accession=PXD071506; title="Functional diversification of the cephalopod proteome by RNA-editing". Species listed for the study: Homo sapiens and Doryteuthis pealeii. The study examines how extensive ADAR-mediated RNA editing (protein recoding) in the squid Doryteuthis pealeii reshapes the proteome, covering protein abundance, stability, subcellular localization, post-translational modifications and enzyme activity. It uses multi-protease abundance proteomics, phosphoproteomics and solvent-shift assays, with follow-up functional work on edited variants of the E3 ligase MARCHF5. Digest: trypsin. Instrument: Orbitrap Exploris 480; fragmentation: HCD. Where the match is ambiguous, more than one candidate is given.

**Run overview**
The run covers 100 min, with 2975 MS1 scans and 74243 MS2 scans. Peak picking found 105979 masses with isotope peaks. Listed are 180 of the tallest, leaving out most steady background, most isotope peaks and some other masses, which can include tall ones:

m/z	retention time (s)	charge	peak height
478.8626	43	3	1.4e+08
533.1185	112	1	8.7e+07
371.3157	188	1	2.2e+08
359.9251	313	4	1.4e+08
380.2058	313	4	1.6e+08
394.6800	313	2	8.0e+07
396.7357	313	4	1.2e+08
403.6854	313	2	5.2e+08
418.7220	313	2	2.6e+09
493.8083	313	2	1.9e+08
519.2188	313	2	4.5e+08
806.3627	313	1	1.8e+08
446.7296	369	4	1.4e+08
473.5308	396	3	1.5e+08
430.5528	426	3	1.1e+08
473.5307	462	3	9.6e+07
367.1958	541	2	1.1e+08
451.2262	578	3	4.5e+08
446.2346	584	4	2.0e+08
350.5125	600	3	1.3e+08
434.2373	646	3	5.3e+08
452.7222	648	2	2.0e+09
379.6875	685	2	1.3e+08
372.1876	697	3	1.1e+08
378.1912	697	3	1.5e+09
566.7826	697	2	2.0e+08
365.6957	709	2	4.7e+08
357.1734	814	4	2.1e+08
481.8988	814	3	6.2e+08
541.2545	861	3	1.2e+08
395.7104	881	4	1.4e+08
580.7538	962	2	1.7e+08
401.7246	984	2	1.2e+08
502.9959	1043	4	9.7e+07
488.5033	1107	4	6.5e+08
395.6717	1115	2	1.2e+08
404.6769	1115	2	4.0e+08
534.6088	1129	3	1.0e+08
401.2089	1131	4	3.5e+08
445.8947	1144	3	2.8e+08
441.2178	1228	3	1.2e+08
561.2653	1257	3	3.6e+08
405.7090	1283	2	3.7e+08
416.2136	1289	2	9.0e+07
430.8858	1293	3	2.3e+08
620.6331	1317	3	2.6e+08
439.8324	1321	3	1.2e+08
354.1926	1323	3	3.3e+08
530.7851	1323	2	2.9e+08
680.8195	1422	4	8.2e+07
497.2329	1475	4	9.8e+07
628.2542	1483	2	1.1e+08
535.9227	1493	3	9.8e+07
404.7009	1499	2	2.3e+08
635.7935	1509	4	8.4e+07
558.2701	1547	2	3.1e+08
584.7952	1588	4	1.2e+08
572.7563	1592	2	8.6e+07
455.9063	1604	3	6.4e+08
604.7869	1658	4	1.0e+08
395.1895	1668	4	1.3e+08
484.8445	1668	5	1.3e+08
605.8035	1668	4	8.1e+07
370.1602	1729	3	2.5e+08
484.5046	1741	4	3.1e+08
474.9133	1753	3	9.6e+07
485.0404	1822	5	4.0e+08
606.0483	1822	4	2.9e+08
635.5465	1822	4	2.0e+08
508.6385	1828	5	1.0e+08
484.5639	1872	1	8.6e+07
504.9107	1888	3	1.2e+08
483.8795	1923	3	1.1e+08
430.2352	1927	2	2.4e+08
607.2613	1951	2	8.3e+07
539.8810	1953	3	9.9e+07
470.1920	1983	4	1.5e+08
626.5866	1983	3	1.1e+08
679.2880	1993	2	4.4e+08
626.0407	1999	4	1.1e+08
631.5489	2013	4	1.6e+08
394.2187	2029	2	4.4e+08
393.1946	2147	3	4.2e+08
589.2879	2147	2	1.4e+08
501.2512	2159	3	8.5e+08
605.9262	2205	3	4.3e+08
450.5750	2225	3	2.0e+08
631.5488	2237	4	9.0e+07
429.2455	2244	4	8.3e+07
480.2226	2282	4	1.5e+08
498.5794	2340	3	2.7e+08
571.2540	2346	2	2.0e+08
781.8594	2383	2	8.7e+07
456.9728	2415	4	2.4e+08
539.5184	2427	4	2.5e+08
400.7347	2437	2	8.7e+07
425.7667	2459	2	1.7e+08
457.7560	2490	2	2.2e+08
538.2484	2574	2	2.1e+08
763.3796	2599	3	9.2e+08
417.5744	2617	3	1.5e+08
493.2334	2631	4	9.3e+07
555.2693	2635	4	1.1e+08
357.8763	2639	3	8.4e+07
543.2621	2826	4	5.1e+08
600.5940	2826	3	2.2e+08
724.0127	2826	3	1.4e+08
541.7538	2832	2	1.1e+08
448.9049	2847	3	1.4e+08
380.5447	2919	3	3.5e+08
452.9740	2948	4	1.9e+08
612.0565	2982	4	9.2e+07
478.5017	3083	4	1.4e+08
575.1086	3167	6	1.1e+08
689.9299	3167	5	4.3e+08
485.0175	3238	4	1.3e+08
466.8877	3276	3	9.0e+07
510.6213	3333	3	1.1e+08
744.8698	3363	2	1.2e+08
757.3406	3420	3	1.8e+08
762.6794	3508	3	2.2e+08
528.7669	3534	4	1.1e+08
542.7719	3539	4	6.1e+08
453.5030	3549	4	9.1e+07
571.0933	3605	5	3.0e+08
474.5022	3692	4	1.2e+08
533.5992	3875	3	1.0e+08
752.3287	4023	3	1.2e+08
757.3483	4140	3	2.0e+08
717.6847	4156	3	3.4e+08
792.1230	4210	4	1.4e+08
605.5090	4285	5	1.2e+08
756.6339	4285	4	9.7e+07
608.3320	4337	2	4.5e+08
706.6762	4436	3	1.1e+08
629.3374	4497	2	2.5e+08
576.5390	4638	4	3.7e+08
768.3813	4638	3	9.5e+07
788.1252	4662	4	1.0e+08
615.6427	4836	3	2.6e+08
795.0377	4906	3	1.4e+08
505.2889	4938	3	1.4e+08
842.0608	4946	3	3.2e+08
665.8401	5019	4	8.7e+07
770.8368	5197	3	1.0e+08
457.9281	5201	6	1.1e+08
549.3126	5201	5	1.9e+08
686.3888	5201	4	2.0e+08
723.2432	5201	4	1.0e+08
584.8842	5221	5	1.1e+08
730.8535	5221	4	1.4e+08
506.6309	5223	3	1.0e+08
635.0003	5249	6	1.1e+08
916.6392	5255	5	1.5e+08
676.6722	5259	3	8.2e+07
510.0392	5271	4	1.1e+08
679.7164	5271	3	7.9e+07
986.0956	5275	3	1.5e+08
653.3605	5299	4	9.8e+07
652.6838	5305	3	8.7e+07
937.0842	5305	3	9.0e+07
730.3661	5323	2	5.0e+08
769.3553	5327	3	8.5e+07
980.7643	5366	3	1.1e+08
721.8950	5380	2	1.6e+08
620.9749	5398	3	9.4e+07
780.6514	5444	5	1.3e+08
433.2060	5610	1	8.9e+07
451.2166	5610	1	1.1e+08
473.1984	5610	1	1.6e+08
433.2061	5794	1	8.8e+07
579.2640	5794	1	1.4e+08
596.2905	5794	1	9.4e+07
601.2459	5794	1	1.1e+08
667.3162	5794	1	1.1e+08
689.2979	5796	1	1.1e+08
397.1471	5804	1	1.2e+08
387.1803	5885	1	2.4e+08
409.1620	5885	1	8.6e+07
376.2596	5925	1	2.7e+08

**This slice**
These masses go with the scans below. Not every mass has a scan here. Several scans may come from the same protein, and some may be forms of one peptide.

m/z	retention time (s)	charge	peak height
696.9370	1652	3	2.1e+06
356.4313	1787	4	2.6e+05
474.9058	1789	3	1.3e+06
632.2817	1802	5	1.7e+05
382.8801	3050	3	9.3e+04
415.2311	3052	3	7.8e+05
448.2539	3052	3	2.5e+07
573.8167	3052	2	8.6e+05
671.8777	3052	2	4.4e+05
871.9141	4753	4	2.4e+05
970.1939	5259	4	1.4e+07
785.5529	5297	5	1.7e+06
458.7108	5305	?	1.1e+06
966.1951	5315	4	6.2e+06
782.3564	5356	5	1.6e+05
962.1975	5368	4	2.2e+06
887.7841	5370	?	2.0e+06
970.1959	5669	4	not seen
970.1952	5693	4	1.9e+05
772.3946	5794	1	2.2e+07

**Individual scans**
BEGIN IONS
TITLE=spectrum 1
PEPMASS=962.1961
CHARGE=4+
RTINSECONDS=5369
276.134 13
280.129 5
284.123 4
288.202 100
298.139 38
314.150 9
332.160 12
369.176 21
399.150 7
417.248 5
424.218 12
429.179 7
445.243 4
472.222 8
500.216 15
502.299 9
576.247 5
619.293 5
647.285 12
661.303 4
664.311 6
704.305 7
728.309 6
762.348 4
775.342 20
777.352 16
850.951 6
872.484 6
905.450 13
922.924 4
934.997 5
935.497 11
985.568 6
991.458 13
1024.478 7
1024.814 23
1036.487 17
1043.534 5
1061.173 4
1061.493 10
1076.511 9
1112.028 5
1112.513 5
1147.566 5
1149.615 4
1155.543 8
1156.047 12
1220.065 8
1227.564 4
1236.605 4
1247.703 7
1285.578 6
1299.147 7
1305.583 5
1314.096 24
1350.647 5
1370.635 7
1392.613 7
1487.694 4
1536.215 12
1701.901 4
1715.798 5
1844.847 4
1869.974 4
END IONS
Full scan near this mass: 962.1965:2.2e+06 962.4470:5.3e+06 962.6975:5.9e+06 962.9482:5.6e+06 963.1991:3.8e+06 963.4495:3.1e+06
Fragment ions: 288.202 = y2 | 502.299 = y4 | 777.352 = y6 | 905.450 = y7 | 1036.487 = y8 | 1236.605 = y10 | 1350.647 = y11 | 1715.798 = y14 | 1844.847 = y15 | 922.924 = y15++ | 991.458 = y16++ | 661.303 = y16+++ | 1076.511 = y18++ | 1112.028 = y19++ | 1155.543 = y20++ | 1220.065 = y21++ | 1285.578 = y22++ | 1314.096 = y23++ | 1370.635 = y24++ | 1487.694 = y26++ | 1536.215 = y27++ | 1024.478 = y27+++ | 298.139 = b3 | 369.176 = b4 | 500.216 = b5 | 647.285 = b6 | 775.342 = b7 | 1305.583 = b24++ | 280.129 = b3-H2O | 472.222 = a5 | 619.293 = a6 | 276.134 = FQ internal | 314.150 = PSF-H2O internal | 332.160 = PSF internal | 429.179 = PEAM internal | 445.243 = PSFL internal | 576.247 = PEAMF internal | 704.305 = PEAMFQ internal | 1024.814 = y27+++ 13C | 1156.047 = y20++ 13C
Rank 1: APEAMFQPSFLGMESAGIHETTYNSIMKC[+57.0215]DVDIR
Confidence in the match: high, 99%
Competing matches: -
From: Actin (Q9NC39, Doryteuthis pealeii)

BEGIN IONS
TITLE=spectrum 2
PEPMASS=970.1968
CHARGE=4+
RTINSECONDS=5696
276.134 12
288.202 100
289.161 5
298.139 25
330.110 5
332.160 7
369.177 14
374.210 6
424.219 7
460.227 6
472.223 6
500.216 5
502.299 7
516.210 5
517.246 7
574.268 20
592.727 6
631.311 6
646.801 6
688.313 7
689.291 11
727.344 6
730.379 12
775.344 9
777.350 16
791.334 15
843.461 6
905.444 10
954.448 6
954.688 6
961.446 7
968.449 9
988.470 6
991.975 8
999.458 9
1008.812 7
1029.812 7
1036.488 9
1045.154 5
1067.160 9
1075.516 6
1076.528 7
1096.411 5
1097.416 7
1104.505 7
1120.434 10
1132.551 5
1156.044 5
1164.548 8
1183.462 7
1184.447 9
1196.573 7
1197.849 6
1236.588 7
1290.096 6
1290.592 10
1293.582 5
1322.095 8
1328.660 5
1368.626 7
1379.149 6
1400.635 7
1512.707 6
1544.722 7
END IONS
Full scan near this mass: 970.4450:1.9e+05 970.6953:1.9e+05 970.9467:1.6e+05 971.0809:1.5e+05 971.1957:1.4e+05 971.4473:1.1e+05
Against scan 1, this peptide measures about 32.00 Da heavier. The peaks in common include that scan's b3, b4, y2, y4, y6, y7 and y8.
Fragment ions: 288.202 = y2 | 502.299 = y4 | 777.350 = y6 | 905.444 = y7 | 1036.488 = y8 | 1293.582 = y22++ | 1322.095 = y23++ | 968.449 = y25+++ | 1029.812 = y27+++ | 298.139 = b3 | 369.177 = b4 | 516.210 = b5 | 791.334 = b7 | 1132.551 = y9-NH3 | 1290.096 = y23-CH4SO++ | 727.344 = b7-CH4SO | 276.134 = FQ internal | 332.160 = PSF internal | 1290.592 = y23-CH4SO++ 13C
Rank 1: APEAM[+15.9949]FQPSFLGM[+15.9949]ESAGIHETTYNSIMKC[+57.0215]DVDIR
Confidence in the match: medium, 80%
Competing matches: APEAM[+15.9949]FQPSFLGMESAGIHETTYNSIM[+15.9949]KC[+57.0215]DVDIR (very low, 5%)
From: Actin (Q9NC39, Doryteuthis pealeii)

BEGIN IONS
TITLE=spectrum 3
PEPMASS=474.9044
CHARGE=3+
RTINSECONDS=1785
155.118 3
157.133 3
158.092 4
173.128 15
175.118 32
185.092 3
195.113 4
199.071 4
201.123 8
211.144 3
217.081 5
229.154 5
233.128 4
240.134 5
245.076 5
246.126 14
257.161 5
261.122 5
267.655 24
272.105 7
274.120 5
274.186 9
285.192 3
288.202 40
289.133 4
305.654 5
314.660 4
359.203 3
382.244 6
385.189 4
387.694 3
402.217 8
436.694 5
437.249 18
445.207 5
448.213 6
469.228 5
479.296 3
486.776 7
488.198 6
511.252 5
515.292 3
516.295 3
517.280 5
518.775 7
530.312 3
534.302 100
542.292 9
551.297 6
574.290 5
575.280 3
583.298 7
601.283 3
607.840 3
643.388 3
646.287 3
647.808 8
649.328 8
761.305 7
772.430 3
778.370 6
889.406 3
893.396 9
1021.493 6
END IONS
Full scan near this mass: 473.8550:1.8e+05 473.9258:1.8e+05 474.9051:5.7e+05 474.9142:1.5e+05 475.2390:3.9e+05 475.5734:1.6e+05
Fragment ions: 175.118 = y1 | 274.186 = y2 | 437.249 = y3 | 534.302 = y4 | 267.655 = y4++ | 649.328 = y5 | 778.370 = y6 | 893.396 = y7 | 1021.493 = y8 | 511.252 = y8++ | 647.808 = y10++ | 289.133 = b2 | 402.217 = b3 | 530.312 = b4 | 387.694 = b6++ | 889.406 = b7 | 445.207 = b7++ | 158.092 = y1-NH3 | 257.161 = y2-NH3 | 516.295 = y4-H2O | 517.280 = y4-NH3 | 272.105 = b2-NH3 | 385.189 = b3-NH3 | 314.660 = b5-NH3++ | 436.694 = b7-NH3++ | 469.228 = parent-NH3+++ | 217.081 = DE-CO internal | 233.128 = PY-CO internal | 245.076 = DE internal | 246.126 = C[+57.0215]L-CO internal | 261.122 = PY internal | 274.120 = C[+57.0215]L internal | 488.198 = KDED internal
Rank 1: KC[+57.0215]LKDEDPYVR
Confidence in the match: high, 99%
Competing matches: -
From: AP-1 complex subunit beta-1 (AP1B1, Q10567, Homo sapiens) (or a close relative)

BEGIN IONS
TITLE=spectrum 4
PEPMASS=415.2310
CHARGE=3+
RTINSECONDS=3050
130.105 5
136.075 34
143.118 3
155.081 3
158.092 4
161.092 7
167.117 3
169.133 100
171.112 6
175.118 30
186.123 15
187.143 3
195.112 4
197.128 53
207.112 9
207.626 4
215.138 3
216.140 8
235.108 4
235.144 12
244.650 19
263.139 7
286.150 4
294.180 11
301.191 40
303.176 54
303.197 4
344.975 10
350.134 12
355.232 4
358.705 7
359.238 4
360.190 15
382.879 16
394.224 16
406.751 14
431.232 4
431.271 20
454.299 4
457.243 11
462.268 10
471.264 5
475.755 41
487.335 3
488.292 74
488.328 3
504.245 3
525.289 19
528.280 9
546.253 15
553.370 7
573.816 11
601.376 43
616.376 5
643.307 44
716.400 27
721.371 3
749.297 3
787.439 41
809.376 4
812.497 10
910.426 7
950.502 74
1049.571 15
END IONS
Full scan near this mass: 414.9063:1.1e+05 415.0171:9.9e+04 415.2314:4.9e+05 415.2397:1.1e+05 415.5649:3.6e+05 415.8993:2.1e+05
Fragment ions: 175.118 = y1 | 303.176 = y3 | 431.271 = y4 | 216.140 = y4++ | 488.292 = y5 | 244.650 = y5++ | 601.376 = y6 | 301.191 = y6++ | 716.400 = y7 | 358.705 = y7++ | 787.439 = y8 | 394.224 = y8++ | 950.502 = y9 | 475.755 = y9++ | 1049.571 = y10 | 525.289 = y10++ | 573.816 = y11++ | 382.879 = y11+++ | 195.112 = b2 | 294.180 = b3 | 457.243 = b4 | 528.280 = b5 | 643.307 = b6 | 158.092 = y1-NH3 | 286.150 = y3-NH3 | 207.626 = y4-NH3++ | 167.117 = a2 | 143.118 = LG-CO internal | 169.133 = PV-CO internal | 171.112 = LG internal | 186.123 = GK internal | 197.128 = PV internal | 207.112 = YA-CO internal | 235.108 = YA internal | 235.144 = VY-CO internal | 263.139 = VY internal | 350.134 = YAD internal | 360.190 = PVY internal | 546.253 = PVYAD internal | 136.075 = Imm-Y
Rank 1: PPVYADLGKGAR
Confidence in the match: high, 99%
Competing matches: -
From: Voltage-dependent anion-selective channel protein (P82945, Doryteuthis pealeii)

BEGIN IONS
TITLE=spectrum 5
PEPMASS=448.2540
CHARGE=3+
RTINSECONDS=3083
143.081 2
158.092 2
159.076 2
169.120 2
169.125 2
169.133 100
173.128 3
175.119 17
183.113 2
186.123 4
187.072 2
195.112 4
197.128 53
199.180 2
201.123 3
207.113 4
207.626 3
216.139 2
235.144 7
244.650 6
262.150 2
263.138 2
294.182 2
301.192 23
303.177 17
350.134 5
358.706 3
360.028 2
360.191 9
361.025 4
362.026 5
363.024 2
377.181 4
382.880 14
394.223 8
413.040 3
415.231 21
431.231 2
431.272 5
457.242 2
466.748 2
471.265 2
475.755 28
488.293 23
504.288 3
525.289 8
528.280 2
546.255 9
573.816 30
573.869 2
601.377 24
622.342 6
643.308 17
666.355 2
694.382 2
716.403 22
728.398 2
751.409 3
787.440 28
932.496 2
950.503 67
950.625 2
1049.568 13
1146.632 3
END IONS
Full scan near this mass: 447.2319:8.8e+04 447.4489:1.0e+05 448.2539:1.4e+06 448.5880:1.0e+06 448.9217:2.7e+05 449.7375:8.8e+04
Relative to scan 4, the neutral mass is about 99.07 Da heavier. The two peak together, so the shorter may have broken off the longer in the ion source. The peaks in common include that scan's y8, y8++, y9, y9++, y10, y10++, y11++ and y11+++. Shifted by that mass: scan 4's b2 to 294.182 (b3 here).
Fragment ions: 175.119 = y1 | 303.177 = y3 | 431.272 = y4 | 216.139 = y4++ | 488.293 = y5 | 244.650 = y5++ | 601.377 = y6 | 301.192 = y6++ | 716.403 = y7 | 358.706 = y7++ | 787.440 = y8 | 394.223 = y8++ | 950.503 = y9 | 475.755 = y9++ | 1049.568 = y10 | 525.289 = y10++ | 1146.632 = y11 | 573.816 = y11++ | 382.880 = y11+++ | 622.342 = y12++ | 415.231 = y12+++ | 197.128 = b2 | 294.182 = b3 | 158.092 = y1-NH3 | 207.626 = y4-NH3++ | 471.265 = y5-NH3 | 932.496 = y9-H2O | 466.748 = y9-H2O++ | 169.133 = a2 | 159.076 = AD-CO internal | 186.123 = GK internal | 187.072 = AD internal | 195.112 = PP internal | 235.144 = VY-CO internal | 263.138 = VY internal | 350.134 = YAD internal | 360.191 = PVY internal | 431.231 = PVYA internal | 457.242 = PPVY internal | 528.280 = PPVYA internal | 546.255 = PVYAD internal | 643.308 = PPVYAD internal
Rank 1: VPPVYADLGKGAR
Confidence in the match: high, 99%
Competing matches: -
From: Voltage-dependent anion-selective channel protein (P82945, Doryteuthis pealeii)

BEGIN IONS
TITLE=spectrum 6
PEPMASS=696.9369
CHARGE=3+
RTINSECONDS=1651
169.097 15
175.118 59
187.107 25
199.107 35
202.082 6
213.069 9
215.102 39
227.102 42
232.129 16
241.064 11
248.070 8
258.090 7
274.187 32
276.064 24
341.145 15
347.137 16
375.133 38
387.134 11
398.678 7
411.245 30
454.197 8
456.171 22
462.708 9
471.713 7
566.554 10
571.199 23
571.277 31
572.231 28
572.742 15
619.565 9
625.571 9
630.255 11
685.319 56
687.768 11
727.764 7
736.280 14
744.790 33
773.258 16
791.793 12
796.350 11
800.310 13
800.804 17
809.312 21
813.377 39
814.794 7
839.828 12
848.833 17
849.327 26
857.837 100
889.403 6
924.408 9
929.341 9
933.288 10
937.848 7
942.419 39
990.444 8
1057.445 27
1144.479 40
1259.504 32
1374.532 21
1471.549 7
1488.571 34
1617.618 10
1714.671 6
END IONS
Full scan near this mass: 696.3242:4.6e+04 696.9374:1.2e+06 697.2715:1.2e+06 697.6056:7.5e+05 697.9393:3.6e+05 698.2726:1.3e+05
Fragment ions: 175.118 = y1 | 274.187 = y2 | 411.245 = y3 | 571.277 = y4 | 685.319 = y5 | 813.377 = y6 | 942.419 = y7 | 471.713 = y7++ | 1057.445 = y8 | 1144.479 = y9 | 572.742 = y9++ | 1259.504 = y10 | 630.255 = y10++ | 1374.532 = y11 | 687.768 = y11++ | 1488.571 = y12 | 744.790 = y12++ | 1617.618 = y13 | 809.312 = y13++ | 1714.671 = y14 | 857.837 = y14++ | 572.231 = y14+++ | 937.848 = y15++ | 625.571 = y15+++ | 215.102 = b2 | 375.133 = b3 | 796.350 = y6-NH3 | 398.678 = y6-NH3++ | 924.408 = y7-H2O | 462.708 = y7-H2O++ | 1471.549 = y12-NH3 | 736.280 = y12-NH3++ | 800.310 = y13-H2O++ | 800.804 = y13-NH3++ | 848.833 = y14-H2O++ | 849.327 = y14-NH3++ | 929.341 = y15-NH3++ | 187.107 = a2 | 347.137 = a3 | 199.107 = PE-CO internal | 227.102 = PE internal | 248.070 = DC[+57.0215]-CO internal | 258.090 = C[+57.0215]P internal | 276.064 = DC[+57.0215] internal | 341.145 = PEN internal | 387.134 = C[+57.0215]PE internal | 456.171 = PEND internal | 571.199 = PENDD internal
Rank 1: VDC[+57.0215]PENDDSDEQNC[+57.0215]HVR
Confidence in the match: high, 99%
Competing matches: -
From: Low density lipoprotein 1 (LRP1, A0A8E6UHZ9, Doryteuthis pealeii)

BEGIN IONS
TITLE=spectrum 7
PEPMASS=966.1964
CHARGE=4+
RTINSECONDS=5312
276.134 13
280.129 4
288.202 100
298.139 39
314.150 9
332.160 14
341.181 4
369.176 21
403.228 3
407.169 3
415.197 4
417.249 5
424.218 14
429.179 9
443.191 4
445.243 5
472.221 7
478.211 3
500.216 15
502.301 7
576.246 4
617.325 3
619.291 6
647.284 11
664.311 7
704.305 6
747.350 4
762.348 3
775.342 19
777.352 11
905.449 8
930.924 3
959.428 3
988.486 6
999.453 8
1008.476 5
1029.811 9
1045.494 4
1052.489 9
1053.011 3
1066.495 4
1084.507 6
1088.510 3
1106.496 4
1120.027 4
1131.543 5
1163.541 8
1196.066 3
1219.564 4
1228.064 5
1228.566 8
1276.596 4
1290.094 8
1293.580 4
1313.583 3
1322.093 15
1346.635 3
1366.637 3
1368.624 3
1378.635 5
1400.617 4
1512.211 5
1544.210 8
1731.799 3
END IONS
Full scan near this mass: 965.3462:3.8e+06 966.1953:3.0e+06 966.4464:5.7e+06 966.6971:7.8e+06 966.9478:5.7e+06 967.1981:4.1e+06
Relative to scan 1, this peptide measures about 16.00 Da heavier. Shared peaks include that scan's b4, b5, b6, b7, y2, y4, y6 and y7. Moved by the same mass, divided by the ion's charge: that scan's y8 to 1052.489, y11 to 1366.637, y14 to 1731.799, y15++ to 930.924, y16++ to 999.453.
Fragment ions: 288.202 = y2 | 403.228 = y3 | 502.301 = y4 | 617.325 = y5 | 777.352 = y6 | 905.449 = y7 | 1052.489 = y8 | 1366.637 = y11 | 1731.799 = y14 | 930.924 = y15++ | 999.453 = y16++ | 1084.507 = y18++ | 1120.027 = y19++ | 1163.541 = y20++ | 1228.064 = y21++ | 1293.580 = y22++ | 1322.093 = y23++ | 1378.635 = y24++ | 1544.210 = y27++ | 1029.811 = y27+++ | 298.139 = b3 | 369.176 = b4 | 500.216 = b5 | 647.284 = b6 | 775.342 = b7 | 959.428 = b9 | 1106.496 = b10 | 1276.596 = b12 | 988.486 = y8-CH4SO | 1131.543 = y20-CH4SO++ | 1196.066 = y21-CH4SO++ | 1290.094 = y23-CH4SO++ | 1313.583 = y23-NH3++ | 1346.635 = y24-CH4SO++ | 1512.211 = y27-CH4SO++ | 280.129 = b3-H2O | 341.181 = a4 | 472.221 = a5 | 619.291 = a6 | 747.350 = a7 | 276.134 = FQ internal | 314.150 = PSF-H2O internal | 332.160 = PSF internal | 429.179 = PEAM internal | 445.243 = PSFL internal | 478.211 = AMFQ internal | 576.246 = PEAMF internal | 704.305 = PEAMFQ internal | 1228.566 = y21++ 13C
Rank 1: APEAMFQPSFLGMESAGIHETTYNSIM[+15.9949]KC[+57.0215]DVDIR
Confidence in the match: high, 99%
Competing matches: -
From: Actin (Q9NC39, Doryteuthis pealeii)

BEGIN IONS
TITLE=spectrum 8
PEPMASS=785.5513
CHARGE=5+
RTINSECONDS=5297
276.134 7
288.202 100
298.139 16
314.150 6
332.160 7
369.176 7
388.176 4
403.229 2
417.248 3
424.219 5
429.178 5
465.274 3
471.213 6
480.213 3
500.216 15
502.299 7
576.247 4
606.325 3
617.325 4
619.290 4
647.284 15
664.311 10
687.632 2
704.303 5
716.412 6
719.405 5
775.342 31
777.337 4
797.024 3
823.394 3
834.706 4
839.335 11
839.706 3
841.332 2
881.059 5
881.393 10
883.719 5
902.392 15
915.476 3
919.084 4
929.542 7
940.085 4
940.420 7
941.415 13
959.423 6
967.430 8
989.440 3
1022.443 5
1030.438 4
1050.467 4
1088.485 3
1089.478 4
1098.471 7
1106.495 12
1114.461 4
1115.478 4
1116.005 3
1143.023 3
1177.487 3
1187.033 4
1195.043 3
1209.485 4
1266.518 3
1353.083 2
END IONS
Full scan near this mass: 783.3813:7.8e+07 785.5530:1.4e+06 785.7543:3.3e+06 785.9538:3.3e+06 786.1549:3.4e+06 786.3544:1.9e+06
Compared with scan 7, this peptide measures about 61.96 Da heavier. The peaks in common include that scan's b6, b7, b9, b10, y2, y3, y4 and y5. Moved by the same mass, divided by the ion's charge: scan 7's y6 to 839.335, y7 to 967.430, y23++ to 1353.083, y27+++ to 1050.467.
Fragment ions: 288.202 = y2 | 403.229 = y3 | 502.299 = y4 | 617.325 = y5 | 839.335 = y6 | 967.430 = y7 | 1098.471 = y8 | 1022.443 = y16++ | 1143.023 = y19++ | 1353.083 = y23++ | 902.392 = y23+++ | 940.085 = y24+++ | 1050.467 = y27+++ | 298.139 = b3 | 369.176 = b4 | 500.216 = b5 | 647.284 = b6 | 775.342 = b7 | 959.423 = b9 | 1106.495 = b10 | 941.415 = b9-H2O | 1088.485 = b10-H2O | 1089.478 = b10-NH3 | 619.290 = a6 | 276.134 = FQ internal | 314.150 = PSF-H2O internal | 332.160 = PSF internal | 429.178 = PEAM internal | 576.247 = PEAMF internal | 704.303 = PEAMFQ internal | 940.420 = y24+++ 13C
Rank 1: APEAMFQPSFLGM[+15.9949]ESAGIHETTYNSIMKC[+119.0041]DVDIR
Confidence in the match: medium, 80%
Competing matches: APEAMFQPSFLGMESAGIHETTYNSIM[+15.9949]KC[+119.0041]DVDIR (very low, 5%)
From: Actin (Q9NC39, Doryteuthis pealeii)

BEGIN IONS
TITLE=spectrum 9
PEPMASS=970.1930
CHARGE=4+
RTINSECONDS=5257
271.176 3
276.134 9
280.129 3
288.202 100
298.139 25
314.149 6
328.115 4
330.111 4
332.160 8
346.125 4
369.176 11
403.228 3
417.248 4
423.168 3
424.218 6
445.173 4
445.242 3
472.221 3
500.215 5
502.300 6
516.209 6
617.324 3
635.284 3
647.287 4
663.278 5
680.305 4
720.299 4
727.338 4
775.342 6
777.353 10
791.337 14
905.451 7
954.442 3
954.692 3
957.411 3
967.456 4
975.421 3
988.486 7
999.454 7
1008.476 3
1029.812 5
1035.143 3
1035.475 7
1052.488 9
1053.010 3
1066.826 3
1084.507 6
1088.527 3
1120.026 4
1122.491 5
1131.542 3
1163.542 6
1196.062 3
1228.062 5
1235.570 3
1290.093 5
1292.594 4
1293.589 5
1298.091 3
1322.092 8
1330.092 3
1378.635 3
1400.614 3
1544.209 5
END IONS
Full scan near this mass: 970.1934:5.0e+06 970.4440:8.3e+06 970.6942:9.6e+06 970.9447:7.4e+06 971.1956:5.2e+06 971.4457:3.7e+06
Relative to scan 7, this peptide measures about 15.99 Da heavier. Shared peaks include scan 7's y19++, y20++, y21++, y22++, y23++, y24++, y27++ and y27+++. Moved by the same mass: that scan's b5 to 516.209, b6 to 663.278, b7 to 791.337, b9 to 975.421, b10 to 1122.491.
Fragment ions: 288.202 = y2 | 403.228 = y3 | 502.300 = y4 | 617.324 = y5 | 777.353 = y6 | 905.451 = y7 | 1052.488 = y8 | 999.454 = y16++ | 1084.507 = y18++ | 1120.026 = y19++ | 1163.542 = y20++ | 1228.062 = y21++ | 1293.589 = y22++ | 1322.092 = y23++ | 1378.635 = y24++ | 1544.209 = y27++ | 1029.812 = y27+++ | 298.139 = b3 | 369.176 = b4 | 516.209 = b5 | 663.278 = b6 | 791.337 = b7 | 975.421 = b9 | 1122.491 = b10 | 1235.570 = b11 | 1292.594 = b12 | 271.176 = y2-NH3 | 988.486 = y8-CH4SO | 967.456 = y16-CH4SO++ | 1131.542 = y20-CH4SO++ | 1196.062 = y21-CH4SO++ | 1290.093 = y23-CH4SO++ | 280.129 = b3-H2O | 727.338 = b7-CH4SO | 957.411 = b9-H2O | 635.284 = a6 | 276.134 = FQ internal | 314.149 = PSF-H2O internal | 332.160 = PSF internal | 423.168 = M[+15.9949]FQ internal | 445.173 = PEAM[+15.9949] internal | 445.242 = PSFL internal | 720.299 = PEAM[+15.9949]FQ internal
Rank 1: APEAM[+15.9949]FQPSFLGMESAGIHETTYNSIM[+15.9949]KC[+57.0215]DVDIR
Confidence in the match: high, 99%
Competing matches: -
From: Actin (Q9NC39, Doryteuthis pealeii)

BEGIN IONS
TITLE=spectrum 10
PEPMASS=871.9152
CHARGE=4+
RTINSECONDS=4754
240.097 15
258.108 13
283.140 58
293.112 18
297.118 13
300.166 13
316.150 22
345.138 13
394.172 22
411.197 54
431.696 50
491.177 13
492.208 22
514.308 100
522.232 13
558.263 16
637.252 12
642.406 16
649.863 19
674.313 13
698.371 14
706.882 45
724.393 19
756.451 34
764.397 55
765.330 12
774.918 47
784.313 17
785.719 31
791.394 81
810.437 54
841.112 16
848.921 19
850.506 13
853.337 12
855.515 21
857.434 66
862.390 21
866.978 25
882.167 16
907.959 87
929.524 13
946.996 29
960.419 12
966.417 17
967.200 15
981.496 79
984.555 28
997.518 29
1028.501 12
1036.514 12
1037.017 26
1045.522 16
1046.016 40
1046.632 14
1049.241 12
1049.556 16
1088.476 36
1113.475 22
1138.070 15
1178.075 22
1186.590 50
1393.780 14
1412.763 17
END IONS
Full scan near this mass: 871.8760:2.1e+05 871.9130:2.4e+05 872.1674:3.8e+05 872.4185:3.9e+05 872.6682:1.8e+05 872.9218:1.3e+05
Fragment ions: 514.308 = y4 | 642.406 = y5 | 756.451 = y6 | 855.515 = y7 | 984.555 = y8 | 649.863 = y11++ | 1412.763 = y12 | 706.882 = y12++ | 492.208 = b4 | 784.313 = b6 | 698.371 = y12-NH3++ | 637.252 = b5-H2O | 853.337 = b7-H2O | 966.417 = b8-H2O | 283.140 = PGQ internal | 316.150 = SID internal | 345.138 = SQE internal | 411.197 = PGQQ internal | 558.263 = PGQQF internal
Rank 1: FSQEYESIDPGQQFTWENSNLEVNKPKNR
Confidence in the match: fairly high, 90%
Competing matches: -
From: Receptor-type tyrosine-protein phosphatase F (PTPRF, P10586, Homo sapiens)

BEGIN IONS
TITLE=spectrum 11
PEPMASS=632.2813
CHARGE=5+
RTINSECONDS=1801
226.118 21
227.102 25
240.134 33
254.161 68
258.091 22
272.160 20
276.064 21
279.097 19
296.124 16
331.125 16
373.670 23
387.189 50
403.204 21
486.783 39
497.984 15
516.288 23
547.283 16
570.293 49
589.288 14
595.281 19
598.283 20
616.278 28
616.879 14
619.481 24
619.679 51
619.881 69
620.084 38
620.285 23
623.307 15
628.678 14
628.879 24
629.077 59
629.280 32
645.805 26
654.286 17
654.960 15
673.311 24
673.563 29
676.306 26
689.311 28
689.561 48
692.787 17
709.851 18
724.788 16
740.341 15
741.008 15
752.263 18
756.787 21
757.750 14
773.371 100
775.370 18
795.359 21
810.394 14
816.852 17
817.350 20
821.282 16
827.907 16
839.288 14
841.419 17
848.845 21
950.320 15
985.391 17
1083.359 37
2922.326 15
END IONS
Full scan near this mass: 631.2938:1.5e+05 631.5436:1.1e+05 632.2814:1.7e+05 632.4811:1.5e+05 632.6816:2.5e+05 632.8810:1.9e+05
Fragment ions: 403.204 = y4 | 516.288 = y5 | 773.371 = y7 | 387.189 = y7++ | 645.805 = y11++ | 709.851 = y12++ | 795.359 = y20+++ | 276.064 = b2 | 331.125 = b5++ | 619.481 = parent-CH4SO^5 | 628.678 = parent-H2O^5 | 628.879 = parent-NH3^5 | 619.679 = parent-CH4SO^5 13C | 619.881 = parent-CH4SO^5 13C2 | 620.084 = parent-CH4SO^5 13C3 | 629.077 = parent-NH3^5 13C | 629.280 = parent-NH3^5 13C2
Rank 1: C[+57.0215]DKPC[+57.0215]ITEKGNM[+15.9949]C[+57.0215]EKTC[+57.0215]QKPC[+57.0215]LNGGR
Confidence in the match: fairly high, 90%
Competing matches: -
From: Low density lipoprotein 1 (LRP1, A0A8E6UHZ9, Doryteuthis pealeii)

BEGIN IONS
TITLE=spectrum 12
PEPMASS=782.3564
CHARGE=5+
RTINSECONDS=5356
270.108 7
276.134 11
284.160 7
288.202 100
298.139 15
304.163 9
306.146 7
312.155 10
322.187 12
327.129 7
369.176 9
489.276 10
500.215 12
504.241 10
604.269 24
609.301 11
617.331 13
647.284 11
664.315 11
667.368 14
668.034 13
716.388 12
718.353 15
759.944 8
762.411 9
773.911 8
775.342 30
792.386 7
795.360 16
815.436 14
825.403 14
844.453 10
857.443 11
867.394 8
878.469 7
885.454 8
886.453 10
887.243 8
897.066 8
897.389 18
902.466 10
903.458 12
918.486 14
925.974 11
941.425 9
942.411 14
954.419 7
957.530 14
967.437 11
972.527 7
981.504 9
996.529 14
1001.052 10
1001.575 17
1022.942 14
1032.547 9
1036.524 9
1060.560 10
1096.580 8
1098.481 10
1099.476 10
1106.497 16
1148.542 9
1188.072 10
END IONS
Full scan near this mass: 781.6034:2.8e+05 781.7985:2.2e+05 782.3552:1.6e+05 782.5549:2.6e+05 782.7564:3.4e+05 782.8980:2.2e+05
Fragment ions: 288.202 = y2 | 617.331 = y5 | 967.437 = y7 | 1098.481 = y8 | 897.066 = y23+++ | 298.139 = b3 | 369.176 = b4 | 500.215 = b5 | 647.284 = b6 | 775.342 = b7 | 1106.497 = b10 | 941.425 = b9-H2O | 942.411 = b9-NH3 | 1099.476 = y8 13C
Rank 1: APEAMFQPSFLGMESAGIHETTYNSIMKC[+119.0041]DVDIR
Confidence in the match: low, 40%
Competing matches: -
From: Actin (Q9NC39, Doryteuthis pealeii), if the peptide is right

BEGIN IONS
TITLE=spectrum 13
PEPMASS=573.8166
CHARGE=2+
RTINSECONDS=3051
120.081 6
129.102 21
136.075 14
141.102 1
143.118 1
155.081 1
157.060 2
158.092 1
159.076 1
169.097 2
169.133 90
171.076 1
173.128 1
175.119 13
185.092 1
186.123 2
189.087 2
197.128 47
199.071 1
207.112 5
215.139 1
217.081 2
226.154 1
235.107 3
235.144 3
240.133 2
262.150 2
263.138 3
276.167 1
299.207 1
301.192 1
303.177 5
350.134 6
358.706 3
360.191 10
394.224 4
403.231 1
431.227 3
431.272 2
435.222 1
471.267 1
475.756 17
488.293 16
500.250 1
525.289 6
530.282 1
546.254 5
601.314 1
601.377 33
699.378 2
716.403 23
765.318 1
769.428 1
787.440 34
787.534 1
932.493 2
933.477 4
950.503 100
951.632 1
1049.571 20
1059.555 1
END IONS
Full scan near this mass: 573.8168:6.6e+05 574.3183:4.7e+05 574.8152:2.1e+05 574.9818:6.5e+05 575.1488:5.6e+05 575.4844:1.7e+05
Relative to scan 4, this peptide measures about 97.05 Da lighter. The two peak together, so the shorter may have broken off the longer in the ion source. The peaks in common include scan 4's y7, y7++, y8, y8++, y9, y9++, y10 and y10++. Moved by the same mass: that scan's b3 to 197.128 (b2 here), b4 to 360.191 (b3 here), b5 to 431.227 (b4 here), b6 to 546.254 (b5 here).
Fragment ions: 175.119 = y1 | 303.177 = y3 | 431.272 = y4 | 488.293 = y5 | 601.377 = y6 | 301.192 = y6++ | 716.403 = y7 | 358.706 = y7++ | 787.440 = y8 | 394.224 = y8++ | 950.503 = y9 | 475.756 = y9++ | 1049.571 = y10 | 525.289 = y10++ | 197.128 = b2 | 360.191 = b3 | 431.227 = b4 | 546.254 = b5 | 158.092 = y1-NH3 | 471.267 = y5-NH3 | 699.378 = y7-NH3 | 769.428 = y8-H2O | 932.493 = y9-H2O | 933.477 = y9-NH3 | 169.133 = a2 | 403.231 = a4 | 186.123 = GK internal | 207.112 = YA-CO internal | 235.107 = YA internal | 235.144 = VY-CO internal | 263.138 = VY internal | 299.207 = LGK internal | 350.134 = YAD internal | 136.075 = Imm-Y
Rank 1: PVYADLGKGAR
Confidence in the match: high, 99%
Competing matches: -
From: Voltage-dependent anion-selective channel protein (P82945, Doryteuthis pealeii)

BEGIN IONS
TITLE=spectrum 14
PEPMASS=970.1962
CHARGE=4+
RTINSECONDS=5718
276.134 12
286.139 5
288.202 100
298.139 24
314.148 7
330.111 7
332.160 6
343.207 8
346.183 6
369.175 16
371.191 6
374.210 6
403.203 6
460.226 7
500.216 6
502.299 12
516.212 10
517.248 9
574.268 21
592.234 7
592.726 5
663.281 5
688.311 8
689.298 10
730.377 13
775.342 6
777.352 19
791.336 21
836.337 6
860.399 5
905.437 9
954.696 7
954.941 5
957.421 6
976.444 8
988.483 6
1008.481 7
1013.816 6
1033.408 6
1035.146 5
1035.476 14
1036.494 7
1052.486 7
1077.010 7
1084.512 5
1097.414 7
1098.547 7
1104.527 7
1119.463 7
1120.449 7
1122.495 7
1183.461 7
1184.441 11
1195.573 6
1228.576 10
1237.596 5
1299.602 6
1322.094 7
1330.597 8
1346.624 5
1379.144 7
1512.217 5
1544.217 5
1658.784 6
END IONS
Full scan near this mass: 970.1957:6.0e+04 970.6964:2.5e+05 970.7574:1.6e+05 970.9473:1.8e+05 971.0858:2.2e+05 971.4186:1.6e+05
Same precursor as scan 9, but 8 min later. The peaks in common include scan 9's y2, y4, y6, y7, y8, y18++, y23++ and y27++.
Fragment ions: 288.202 = y2 | 502.299 = y4 | 777.352 = y6 | 905.437 = y7 | 1052.486 = y8 | 1084.512 = y18++ | 1322.094 = y23++ | 1544.217 = y27++ | 298.139 = b3 | 369.175 = b4 | 516.212 = b5 | 663.281 = b6 | 791.336 = b7 | 1122.495 = b10 | 988.483 = y8-CH4SO | 1512.217 = y27-CH4SO++ | 957.421 = b9-H2O | 276.134 = FQ internal | 314.148 = PSF-H2O internal | 332.160 = PSF internal
Rank 1: APEAM[+15.9949]FQPSFLGMESAGIHETTYNSIM[+15.9949]KC[+57.0215]DVDIR
Confidence in the match: fairly high, 85%
Competing matches: APEAM[+15.9949]FQPSFLGM[+15.9949]ESAGIHETTYNSIMKC[+57.0215]DVDIR (very low, 5%)
From: Actin (Q9NC39, Doryteuthis pealeii)

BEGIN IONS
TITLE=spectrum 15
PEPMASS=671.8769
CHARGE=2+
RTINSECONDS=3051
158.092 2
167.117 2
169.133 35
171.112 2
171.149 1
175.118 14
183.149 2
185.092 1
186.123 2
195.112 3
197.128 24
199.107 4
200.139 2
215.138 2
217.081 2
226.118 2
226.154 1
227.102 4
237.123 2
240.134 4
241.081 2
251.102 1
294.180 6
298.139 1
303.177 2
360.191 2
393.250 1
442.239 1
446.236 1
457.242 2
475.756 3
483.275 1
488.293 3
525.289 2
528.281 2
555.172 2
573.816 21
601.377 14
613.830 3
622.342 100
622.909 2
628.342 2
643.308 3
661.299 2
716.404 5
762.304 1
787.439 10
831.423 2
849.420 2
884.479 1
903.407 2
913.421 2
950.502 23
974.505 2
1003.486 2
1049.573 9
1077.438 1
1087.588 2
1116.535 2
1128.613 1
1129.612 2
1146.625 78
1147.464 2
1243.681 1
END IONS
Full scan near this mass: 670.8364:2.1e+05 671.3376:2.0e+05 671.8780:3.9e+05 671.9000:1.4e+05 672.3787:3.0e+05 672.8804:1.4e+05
The same neutral mass as scan 5, at another charge. The peaks in common include scan 5's y8, y9, y9++, y10, y10++, y11, y11++ and y12++.
Fragment ions: 175.118 = y1 | 303.177 = y3 | 488.293 = y5 | 601.377 = y6 | 716.404 = y7 | 787.439 = y8 | 950.502 = y9 | 475.756 = y9++ | 1049.573 = y10 | 525.289 = y10++ | 1146.625 = y11 | 573.816 = y11++ | 1243.681 = y12 | 622.342 = y12++ | 197.128 = b2 | 294.180 = b3 | 393.250 = b4 | 158.092 = y1-NH3 | 1128.613 = y11-H2O | 613.830 = y12-NH3++ | 169.133 = a2 | 167.117 = PP-CO internal | 171.112 = LG internal | 186.123 = GK internal | 195.112 = PP internal | 360.191 = PVY internal | 457.242 = PPVY internal | 528.281 = PPVYA internal | 643.308 = PPVYAD internal
Rank 1: VPPVYADLGKGAR
Confidence in the match: high, 99%
Competing matches: -
From: Voltage-dependent anion-selective channel protein (P82945, Doryteuthis pealeii)

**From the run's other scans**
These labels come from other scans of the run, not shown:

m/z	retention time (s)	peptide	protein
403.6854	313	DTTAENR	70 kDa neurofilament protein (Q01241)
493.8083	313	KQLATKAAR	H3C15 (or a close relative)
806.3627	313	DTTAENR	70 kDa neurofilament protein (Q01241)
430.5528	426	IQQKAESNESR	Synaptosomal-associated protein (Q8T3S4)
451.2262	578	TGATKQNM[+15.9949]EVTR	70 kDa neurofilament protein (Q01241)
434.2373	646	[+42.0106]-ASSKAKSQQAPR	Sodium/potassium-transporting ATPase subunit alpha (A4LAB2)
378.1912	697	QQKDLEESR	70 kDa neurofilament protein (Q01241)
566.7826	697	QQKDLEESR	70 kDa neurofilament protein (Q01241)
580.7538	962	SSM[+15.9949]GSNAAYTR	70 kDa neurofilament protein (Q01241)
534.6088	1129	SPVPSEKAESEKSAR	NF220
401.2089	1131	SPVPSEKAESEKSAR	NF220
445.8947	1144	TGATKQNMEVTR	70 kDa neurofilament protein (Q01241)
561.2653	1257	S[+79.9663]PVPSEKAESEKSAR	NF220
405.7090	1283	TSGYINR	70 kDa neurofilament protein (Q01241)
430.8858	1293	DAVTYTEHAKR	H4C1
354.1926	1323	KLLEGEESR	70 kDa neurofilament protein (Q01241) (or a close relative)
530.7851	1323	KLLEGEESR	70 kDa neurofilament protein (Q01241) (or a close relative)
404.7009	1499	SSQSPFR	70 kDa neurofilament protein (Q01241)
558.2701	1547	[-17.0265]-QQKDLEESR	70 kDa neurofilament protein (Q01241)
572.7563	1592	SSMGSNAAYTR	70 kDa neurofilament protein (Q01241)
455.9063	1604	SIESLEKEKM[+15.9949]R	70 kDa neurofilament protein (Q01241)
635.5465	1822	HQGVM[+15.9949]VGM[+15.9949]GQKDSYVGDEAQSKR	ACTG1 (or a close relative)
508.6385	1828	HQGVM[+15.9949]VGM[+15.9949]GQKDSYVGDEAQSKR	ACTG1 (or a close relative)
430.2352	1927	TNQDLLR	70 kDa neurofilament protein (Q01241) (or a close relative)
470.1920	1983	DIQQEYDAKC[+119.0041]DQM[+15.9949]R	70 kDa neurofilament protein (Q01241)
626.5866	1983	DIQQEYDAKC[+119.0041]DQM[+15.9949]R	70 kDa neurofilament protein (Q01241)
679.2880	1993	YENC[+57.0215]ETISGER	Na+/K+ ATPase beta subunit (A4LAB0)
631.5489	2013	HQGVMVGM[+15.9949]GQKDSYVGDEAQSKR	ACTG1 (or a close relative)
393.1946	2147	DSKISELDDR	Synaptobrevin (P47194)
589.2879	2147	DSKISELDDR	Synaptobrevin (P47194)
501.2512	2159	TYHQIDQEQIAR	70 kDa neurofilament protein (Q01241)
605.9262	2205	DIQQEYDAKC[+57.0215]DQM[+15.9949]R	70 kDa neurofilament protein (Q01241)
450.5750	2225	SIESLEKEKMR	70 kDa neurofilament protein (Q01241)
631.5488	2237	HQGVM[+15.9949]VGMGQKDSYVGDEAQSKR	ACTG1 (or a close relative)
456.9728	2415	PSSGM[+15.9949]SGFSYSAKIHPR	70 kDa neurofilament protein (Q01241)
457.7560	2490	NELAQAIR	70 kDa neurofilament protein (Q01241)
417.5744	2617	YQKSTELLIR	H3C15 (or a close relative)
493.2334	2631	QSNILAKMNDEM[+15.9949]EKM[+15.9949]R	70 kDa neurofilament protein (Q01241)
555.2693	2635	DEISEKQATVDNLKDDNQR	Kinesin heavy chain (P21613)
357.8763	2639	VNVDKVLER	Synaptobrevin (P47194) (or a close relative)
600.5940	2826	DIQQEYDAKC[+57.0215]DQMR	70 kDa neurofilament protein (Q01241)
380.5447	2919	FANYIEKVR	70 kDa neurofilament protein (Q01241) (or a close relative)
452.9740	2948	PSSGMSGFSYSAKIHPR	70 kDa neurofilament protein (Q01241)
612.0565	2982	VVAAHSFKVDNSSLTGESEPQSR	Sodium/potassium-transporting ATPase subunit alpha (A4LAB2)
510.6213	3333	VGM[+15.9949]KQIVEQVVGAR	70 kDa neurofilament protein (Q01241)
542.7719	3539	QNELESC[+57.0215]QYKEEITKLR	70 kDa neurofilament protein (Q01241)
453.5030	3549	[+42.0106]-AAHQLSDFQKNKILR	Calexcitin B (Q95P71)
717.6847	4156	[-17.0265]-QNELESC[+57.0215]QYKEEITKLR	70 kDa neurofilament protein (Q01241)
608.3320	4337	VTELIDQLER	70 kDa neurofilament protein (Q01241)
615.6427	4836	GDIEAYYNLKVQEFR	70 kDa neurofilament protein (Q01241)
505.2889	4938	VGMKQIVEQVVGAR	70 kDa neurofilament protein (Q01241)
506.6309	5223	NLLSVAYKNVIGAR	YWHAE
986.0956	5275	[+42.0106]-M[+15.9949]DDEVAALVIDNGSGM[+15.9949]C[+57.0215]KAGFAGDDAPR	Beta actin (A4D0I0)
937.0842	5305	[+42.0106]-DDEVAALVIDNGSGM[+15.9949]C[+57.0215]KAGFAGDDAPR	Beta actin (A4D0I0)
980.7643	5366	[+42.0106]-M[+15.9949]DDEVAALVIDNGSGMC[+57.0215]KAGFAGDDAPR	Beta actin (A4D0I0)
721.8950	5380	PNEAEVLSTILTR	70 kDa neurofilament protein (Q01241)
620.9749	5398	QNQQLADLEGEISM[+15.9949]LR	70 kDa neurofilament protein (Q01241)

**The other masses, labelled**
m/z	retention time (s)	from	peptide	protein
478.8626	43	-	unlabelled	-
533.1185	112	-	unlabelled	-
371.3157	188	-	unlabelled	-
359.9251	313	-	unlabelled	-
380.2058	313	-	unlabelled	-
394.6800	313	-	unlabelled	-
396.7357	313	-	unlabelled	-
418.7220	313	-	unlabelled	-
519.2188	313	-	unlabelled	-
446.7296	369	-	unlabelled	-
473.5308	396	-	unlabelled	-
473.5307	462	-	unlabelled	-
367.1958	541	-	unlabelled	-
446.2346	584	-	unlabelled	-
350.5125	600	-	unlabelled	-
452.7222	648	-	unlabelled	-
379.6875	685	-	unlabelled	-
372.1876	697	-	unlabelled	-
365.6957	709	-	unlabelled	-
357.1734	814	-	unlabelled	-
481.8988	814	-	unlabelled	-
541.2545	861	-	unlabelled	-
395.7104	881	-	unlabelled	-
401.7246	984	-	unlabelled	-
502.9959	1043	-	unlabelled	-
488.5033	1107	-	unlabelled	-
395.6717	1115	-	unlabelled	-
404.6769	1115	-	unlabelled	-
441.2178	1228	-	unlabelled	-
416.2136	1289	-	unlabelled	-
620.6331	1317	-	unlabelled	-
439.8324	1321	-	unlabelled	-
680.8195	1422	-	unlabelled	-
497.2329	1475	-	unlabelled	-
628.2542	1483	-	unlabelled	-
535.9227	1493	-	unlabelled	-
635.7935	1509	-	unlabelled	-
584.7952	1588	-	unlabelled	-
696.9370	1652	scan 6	VDC[+57.0215]PENDDSDEQNC[+57.0215]HVR	LRP1
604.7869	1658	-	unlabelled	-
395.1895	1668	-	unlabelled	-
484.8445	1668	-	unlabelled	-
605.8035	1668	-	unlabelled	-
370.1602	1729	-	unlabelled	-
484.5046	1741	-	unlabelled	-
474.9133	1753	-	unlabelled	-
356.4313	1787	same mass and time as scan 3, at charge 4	KC[+57.0215]LKDEDPYVR	AP1B1 (or a close relative)
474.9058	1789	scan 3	KC[+57.0215]LKDEDPYVR	AP1B1 (or a close relative)
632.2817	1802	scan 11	C[+57.0215]DKPC[+57.0215]ITEKGNM[+15.9949]C[+57.0215]EKTC[+57.0215]QKPC[+57.0215]LNGGR	LRP1
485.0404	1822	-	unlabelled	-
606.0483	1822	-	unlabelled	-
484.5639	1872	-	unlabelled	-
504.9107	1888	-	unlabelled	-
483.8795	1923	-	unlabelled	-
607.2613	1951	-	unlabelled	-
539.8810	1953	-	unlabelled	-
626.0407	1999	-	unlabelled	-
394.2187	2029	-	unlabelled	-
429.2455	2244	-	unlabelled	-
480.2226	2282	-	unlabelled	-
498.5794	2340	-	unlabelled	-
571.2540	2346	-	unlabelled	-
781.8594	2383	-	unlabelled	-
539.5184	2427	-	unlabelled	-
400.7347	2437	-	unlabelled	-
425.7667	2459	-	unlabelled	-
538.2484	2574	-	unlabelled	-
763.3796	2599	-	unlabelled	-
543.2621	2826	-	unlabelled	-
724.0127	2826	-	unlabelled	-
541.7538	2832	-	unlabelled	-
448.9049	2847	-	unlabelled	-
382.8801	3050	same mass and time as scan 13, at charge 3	PVYADLGKGAR	Voltage-dependent anion-selective channel protein (P82945)
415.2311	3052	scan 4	PPVYADLGKGAR	Voltage-dependent anion-selective channel protein (P82945)
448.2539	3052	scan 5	VPPVYADLGKGAR	Voltage-dependent anion-selective channel protein (P82945)
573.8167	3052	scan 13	PVYADLGKGAR	Voltage-dependent anion-selective channel protein (P82945)
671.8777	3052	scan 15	VPPVYADLGKGAR	Voltage-dependent anion-selective channel protein (P82945)
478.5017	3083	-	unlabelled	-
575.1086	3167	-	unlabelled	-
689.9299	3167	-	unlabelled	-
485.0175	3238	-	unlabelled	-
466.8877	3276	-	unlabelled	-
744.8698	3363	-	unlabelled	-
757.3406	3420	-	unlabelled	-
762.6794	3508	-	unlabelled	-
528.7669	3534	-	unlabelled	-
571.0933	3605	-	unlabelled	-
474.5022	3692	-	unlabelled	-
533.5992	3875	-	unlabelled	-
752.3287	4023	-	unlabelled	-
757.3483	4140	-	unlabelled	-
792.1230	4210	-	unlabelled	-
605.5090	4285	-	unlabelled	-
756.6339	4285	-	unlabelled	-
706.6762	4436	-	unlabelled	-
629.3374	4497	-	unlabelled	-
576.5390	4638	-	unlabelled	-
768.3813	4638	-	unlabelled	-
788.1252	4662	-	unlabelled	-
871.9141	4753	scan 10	FSQEYESIDPGQQFTWENSNLEVNKPKNR	PTPRF
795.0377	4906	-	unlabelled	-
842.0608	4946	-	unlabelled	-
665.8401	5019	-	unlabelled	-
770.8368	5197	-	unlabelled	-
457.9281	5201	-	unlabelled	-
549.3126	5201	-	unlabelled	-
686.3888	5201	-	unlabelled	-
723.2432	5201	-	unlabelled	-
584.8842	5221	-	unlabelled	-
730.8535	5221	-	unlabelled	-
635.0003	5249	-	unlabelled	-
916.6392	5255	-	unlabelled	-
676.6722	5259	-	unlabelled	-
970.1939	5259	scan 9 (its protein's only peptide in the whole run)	APEAM[+15.9949]FQPSFLGMESAGIHETTYNSIM[+15.9949]KC[+57.0215]DVDIR	Actin (Q9NC39) (rests on one peptide)
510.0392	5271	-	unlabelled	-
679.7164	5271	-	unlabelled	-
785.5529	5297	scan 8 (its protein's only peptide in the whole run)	APEAMFQPSFLGM[+15.9949]ESAGIHETTYNSIMKC[+119.0041]DVDIR (site uncertain)	Actin (Q9NC39) (rests on one peptide)
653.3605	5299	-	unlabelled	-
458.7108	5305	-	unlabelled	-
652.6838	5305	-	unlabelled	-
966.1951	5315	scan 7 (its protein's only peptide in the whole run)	APEAMFQPSFLGMESAGIHETTYNSIM[+15.9949]KC[+57.0215]DVDIR	Actin (Q9NC39) (rests on one peptide)
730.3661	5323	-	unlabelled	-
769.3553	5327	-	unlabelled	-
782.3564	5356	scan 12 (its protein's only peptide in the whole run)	APEAMFQPSFLGMESAGIHETTYNSIMKC[+119.0041]DVDIR (only a guess)	Actin (Q9NC39), if the peptide is right (rests on one peptide)
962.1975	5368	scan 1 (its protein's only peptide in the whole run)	APEAMFQPSFLGMESAGIHETTYNSIMKC[+57.0215]DVDIR	Actin (Q9NC39) (rests on one peptide)
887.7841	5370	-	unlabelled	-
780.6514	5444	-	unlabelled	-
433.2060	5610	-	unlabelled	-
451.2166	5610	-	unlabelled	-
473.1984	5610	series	likely a PEG-type polymer or detergent, one of a series with steps of C2H4O	-
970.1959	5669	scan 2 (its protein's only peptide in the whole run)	APEAM[+15.9949]FQPSFLGM[+15.9949]ESAGIHETTYNSIMKC[+57.0215]DVDIR (site uncertain)	Actin (Q9NC39) (rests on one peptide)
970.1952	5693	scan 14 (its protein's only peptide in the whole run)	APEAM[+15.9949]FQPSFLGMESAGIHETTYNSIM[+15.9949]KC[+57.0215]DVDIR (site uncertain)	Actin (Q9NC39) (rests on one peptide)
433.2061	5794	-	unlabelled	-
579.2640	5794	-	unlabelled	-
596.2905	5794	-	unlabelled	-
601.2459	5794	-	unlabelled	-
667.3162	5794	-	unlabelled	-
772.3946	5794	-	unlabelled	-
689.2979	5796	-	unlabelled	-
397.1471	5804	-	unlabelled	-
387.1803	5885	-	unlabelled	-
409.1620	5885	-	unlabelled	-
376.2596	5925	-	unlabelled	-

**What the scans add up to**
- Scans 4, 5, 13 and 15: 3 peptides of Voltage-dependent anion-selective channel protein (P82945, Doryteuthis pealeii). These scans cover residues 1-13 of its 27 residues.
- Scans 6 and 11: 2 peptides of Low density lipoprotein 1 (LRP1, A0A8E6UHZ9, Doryteuthis pealeii). These scans cover residues 528-544 and 1435-1460 of its 1683 residues.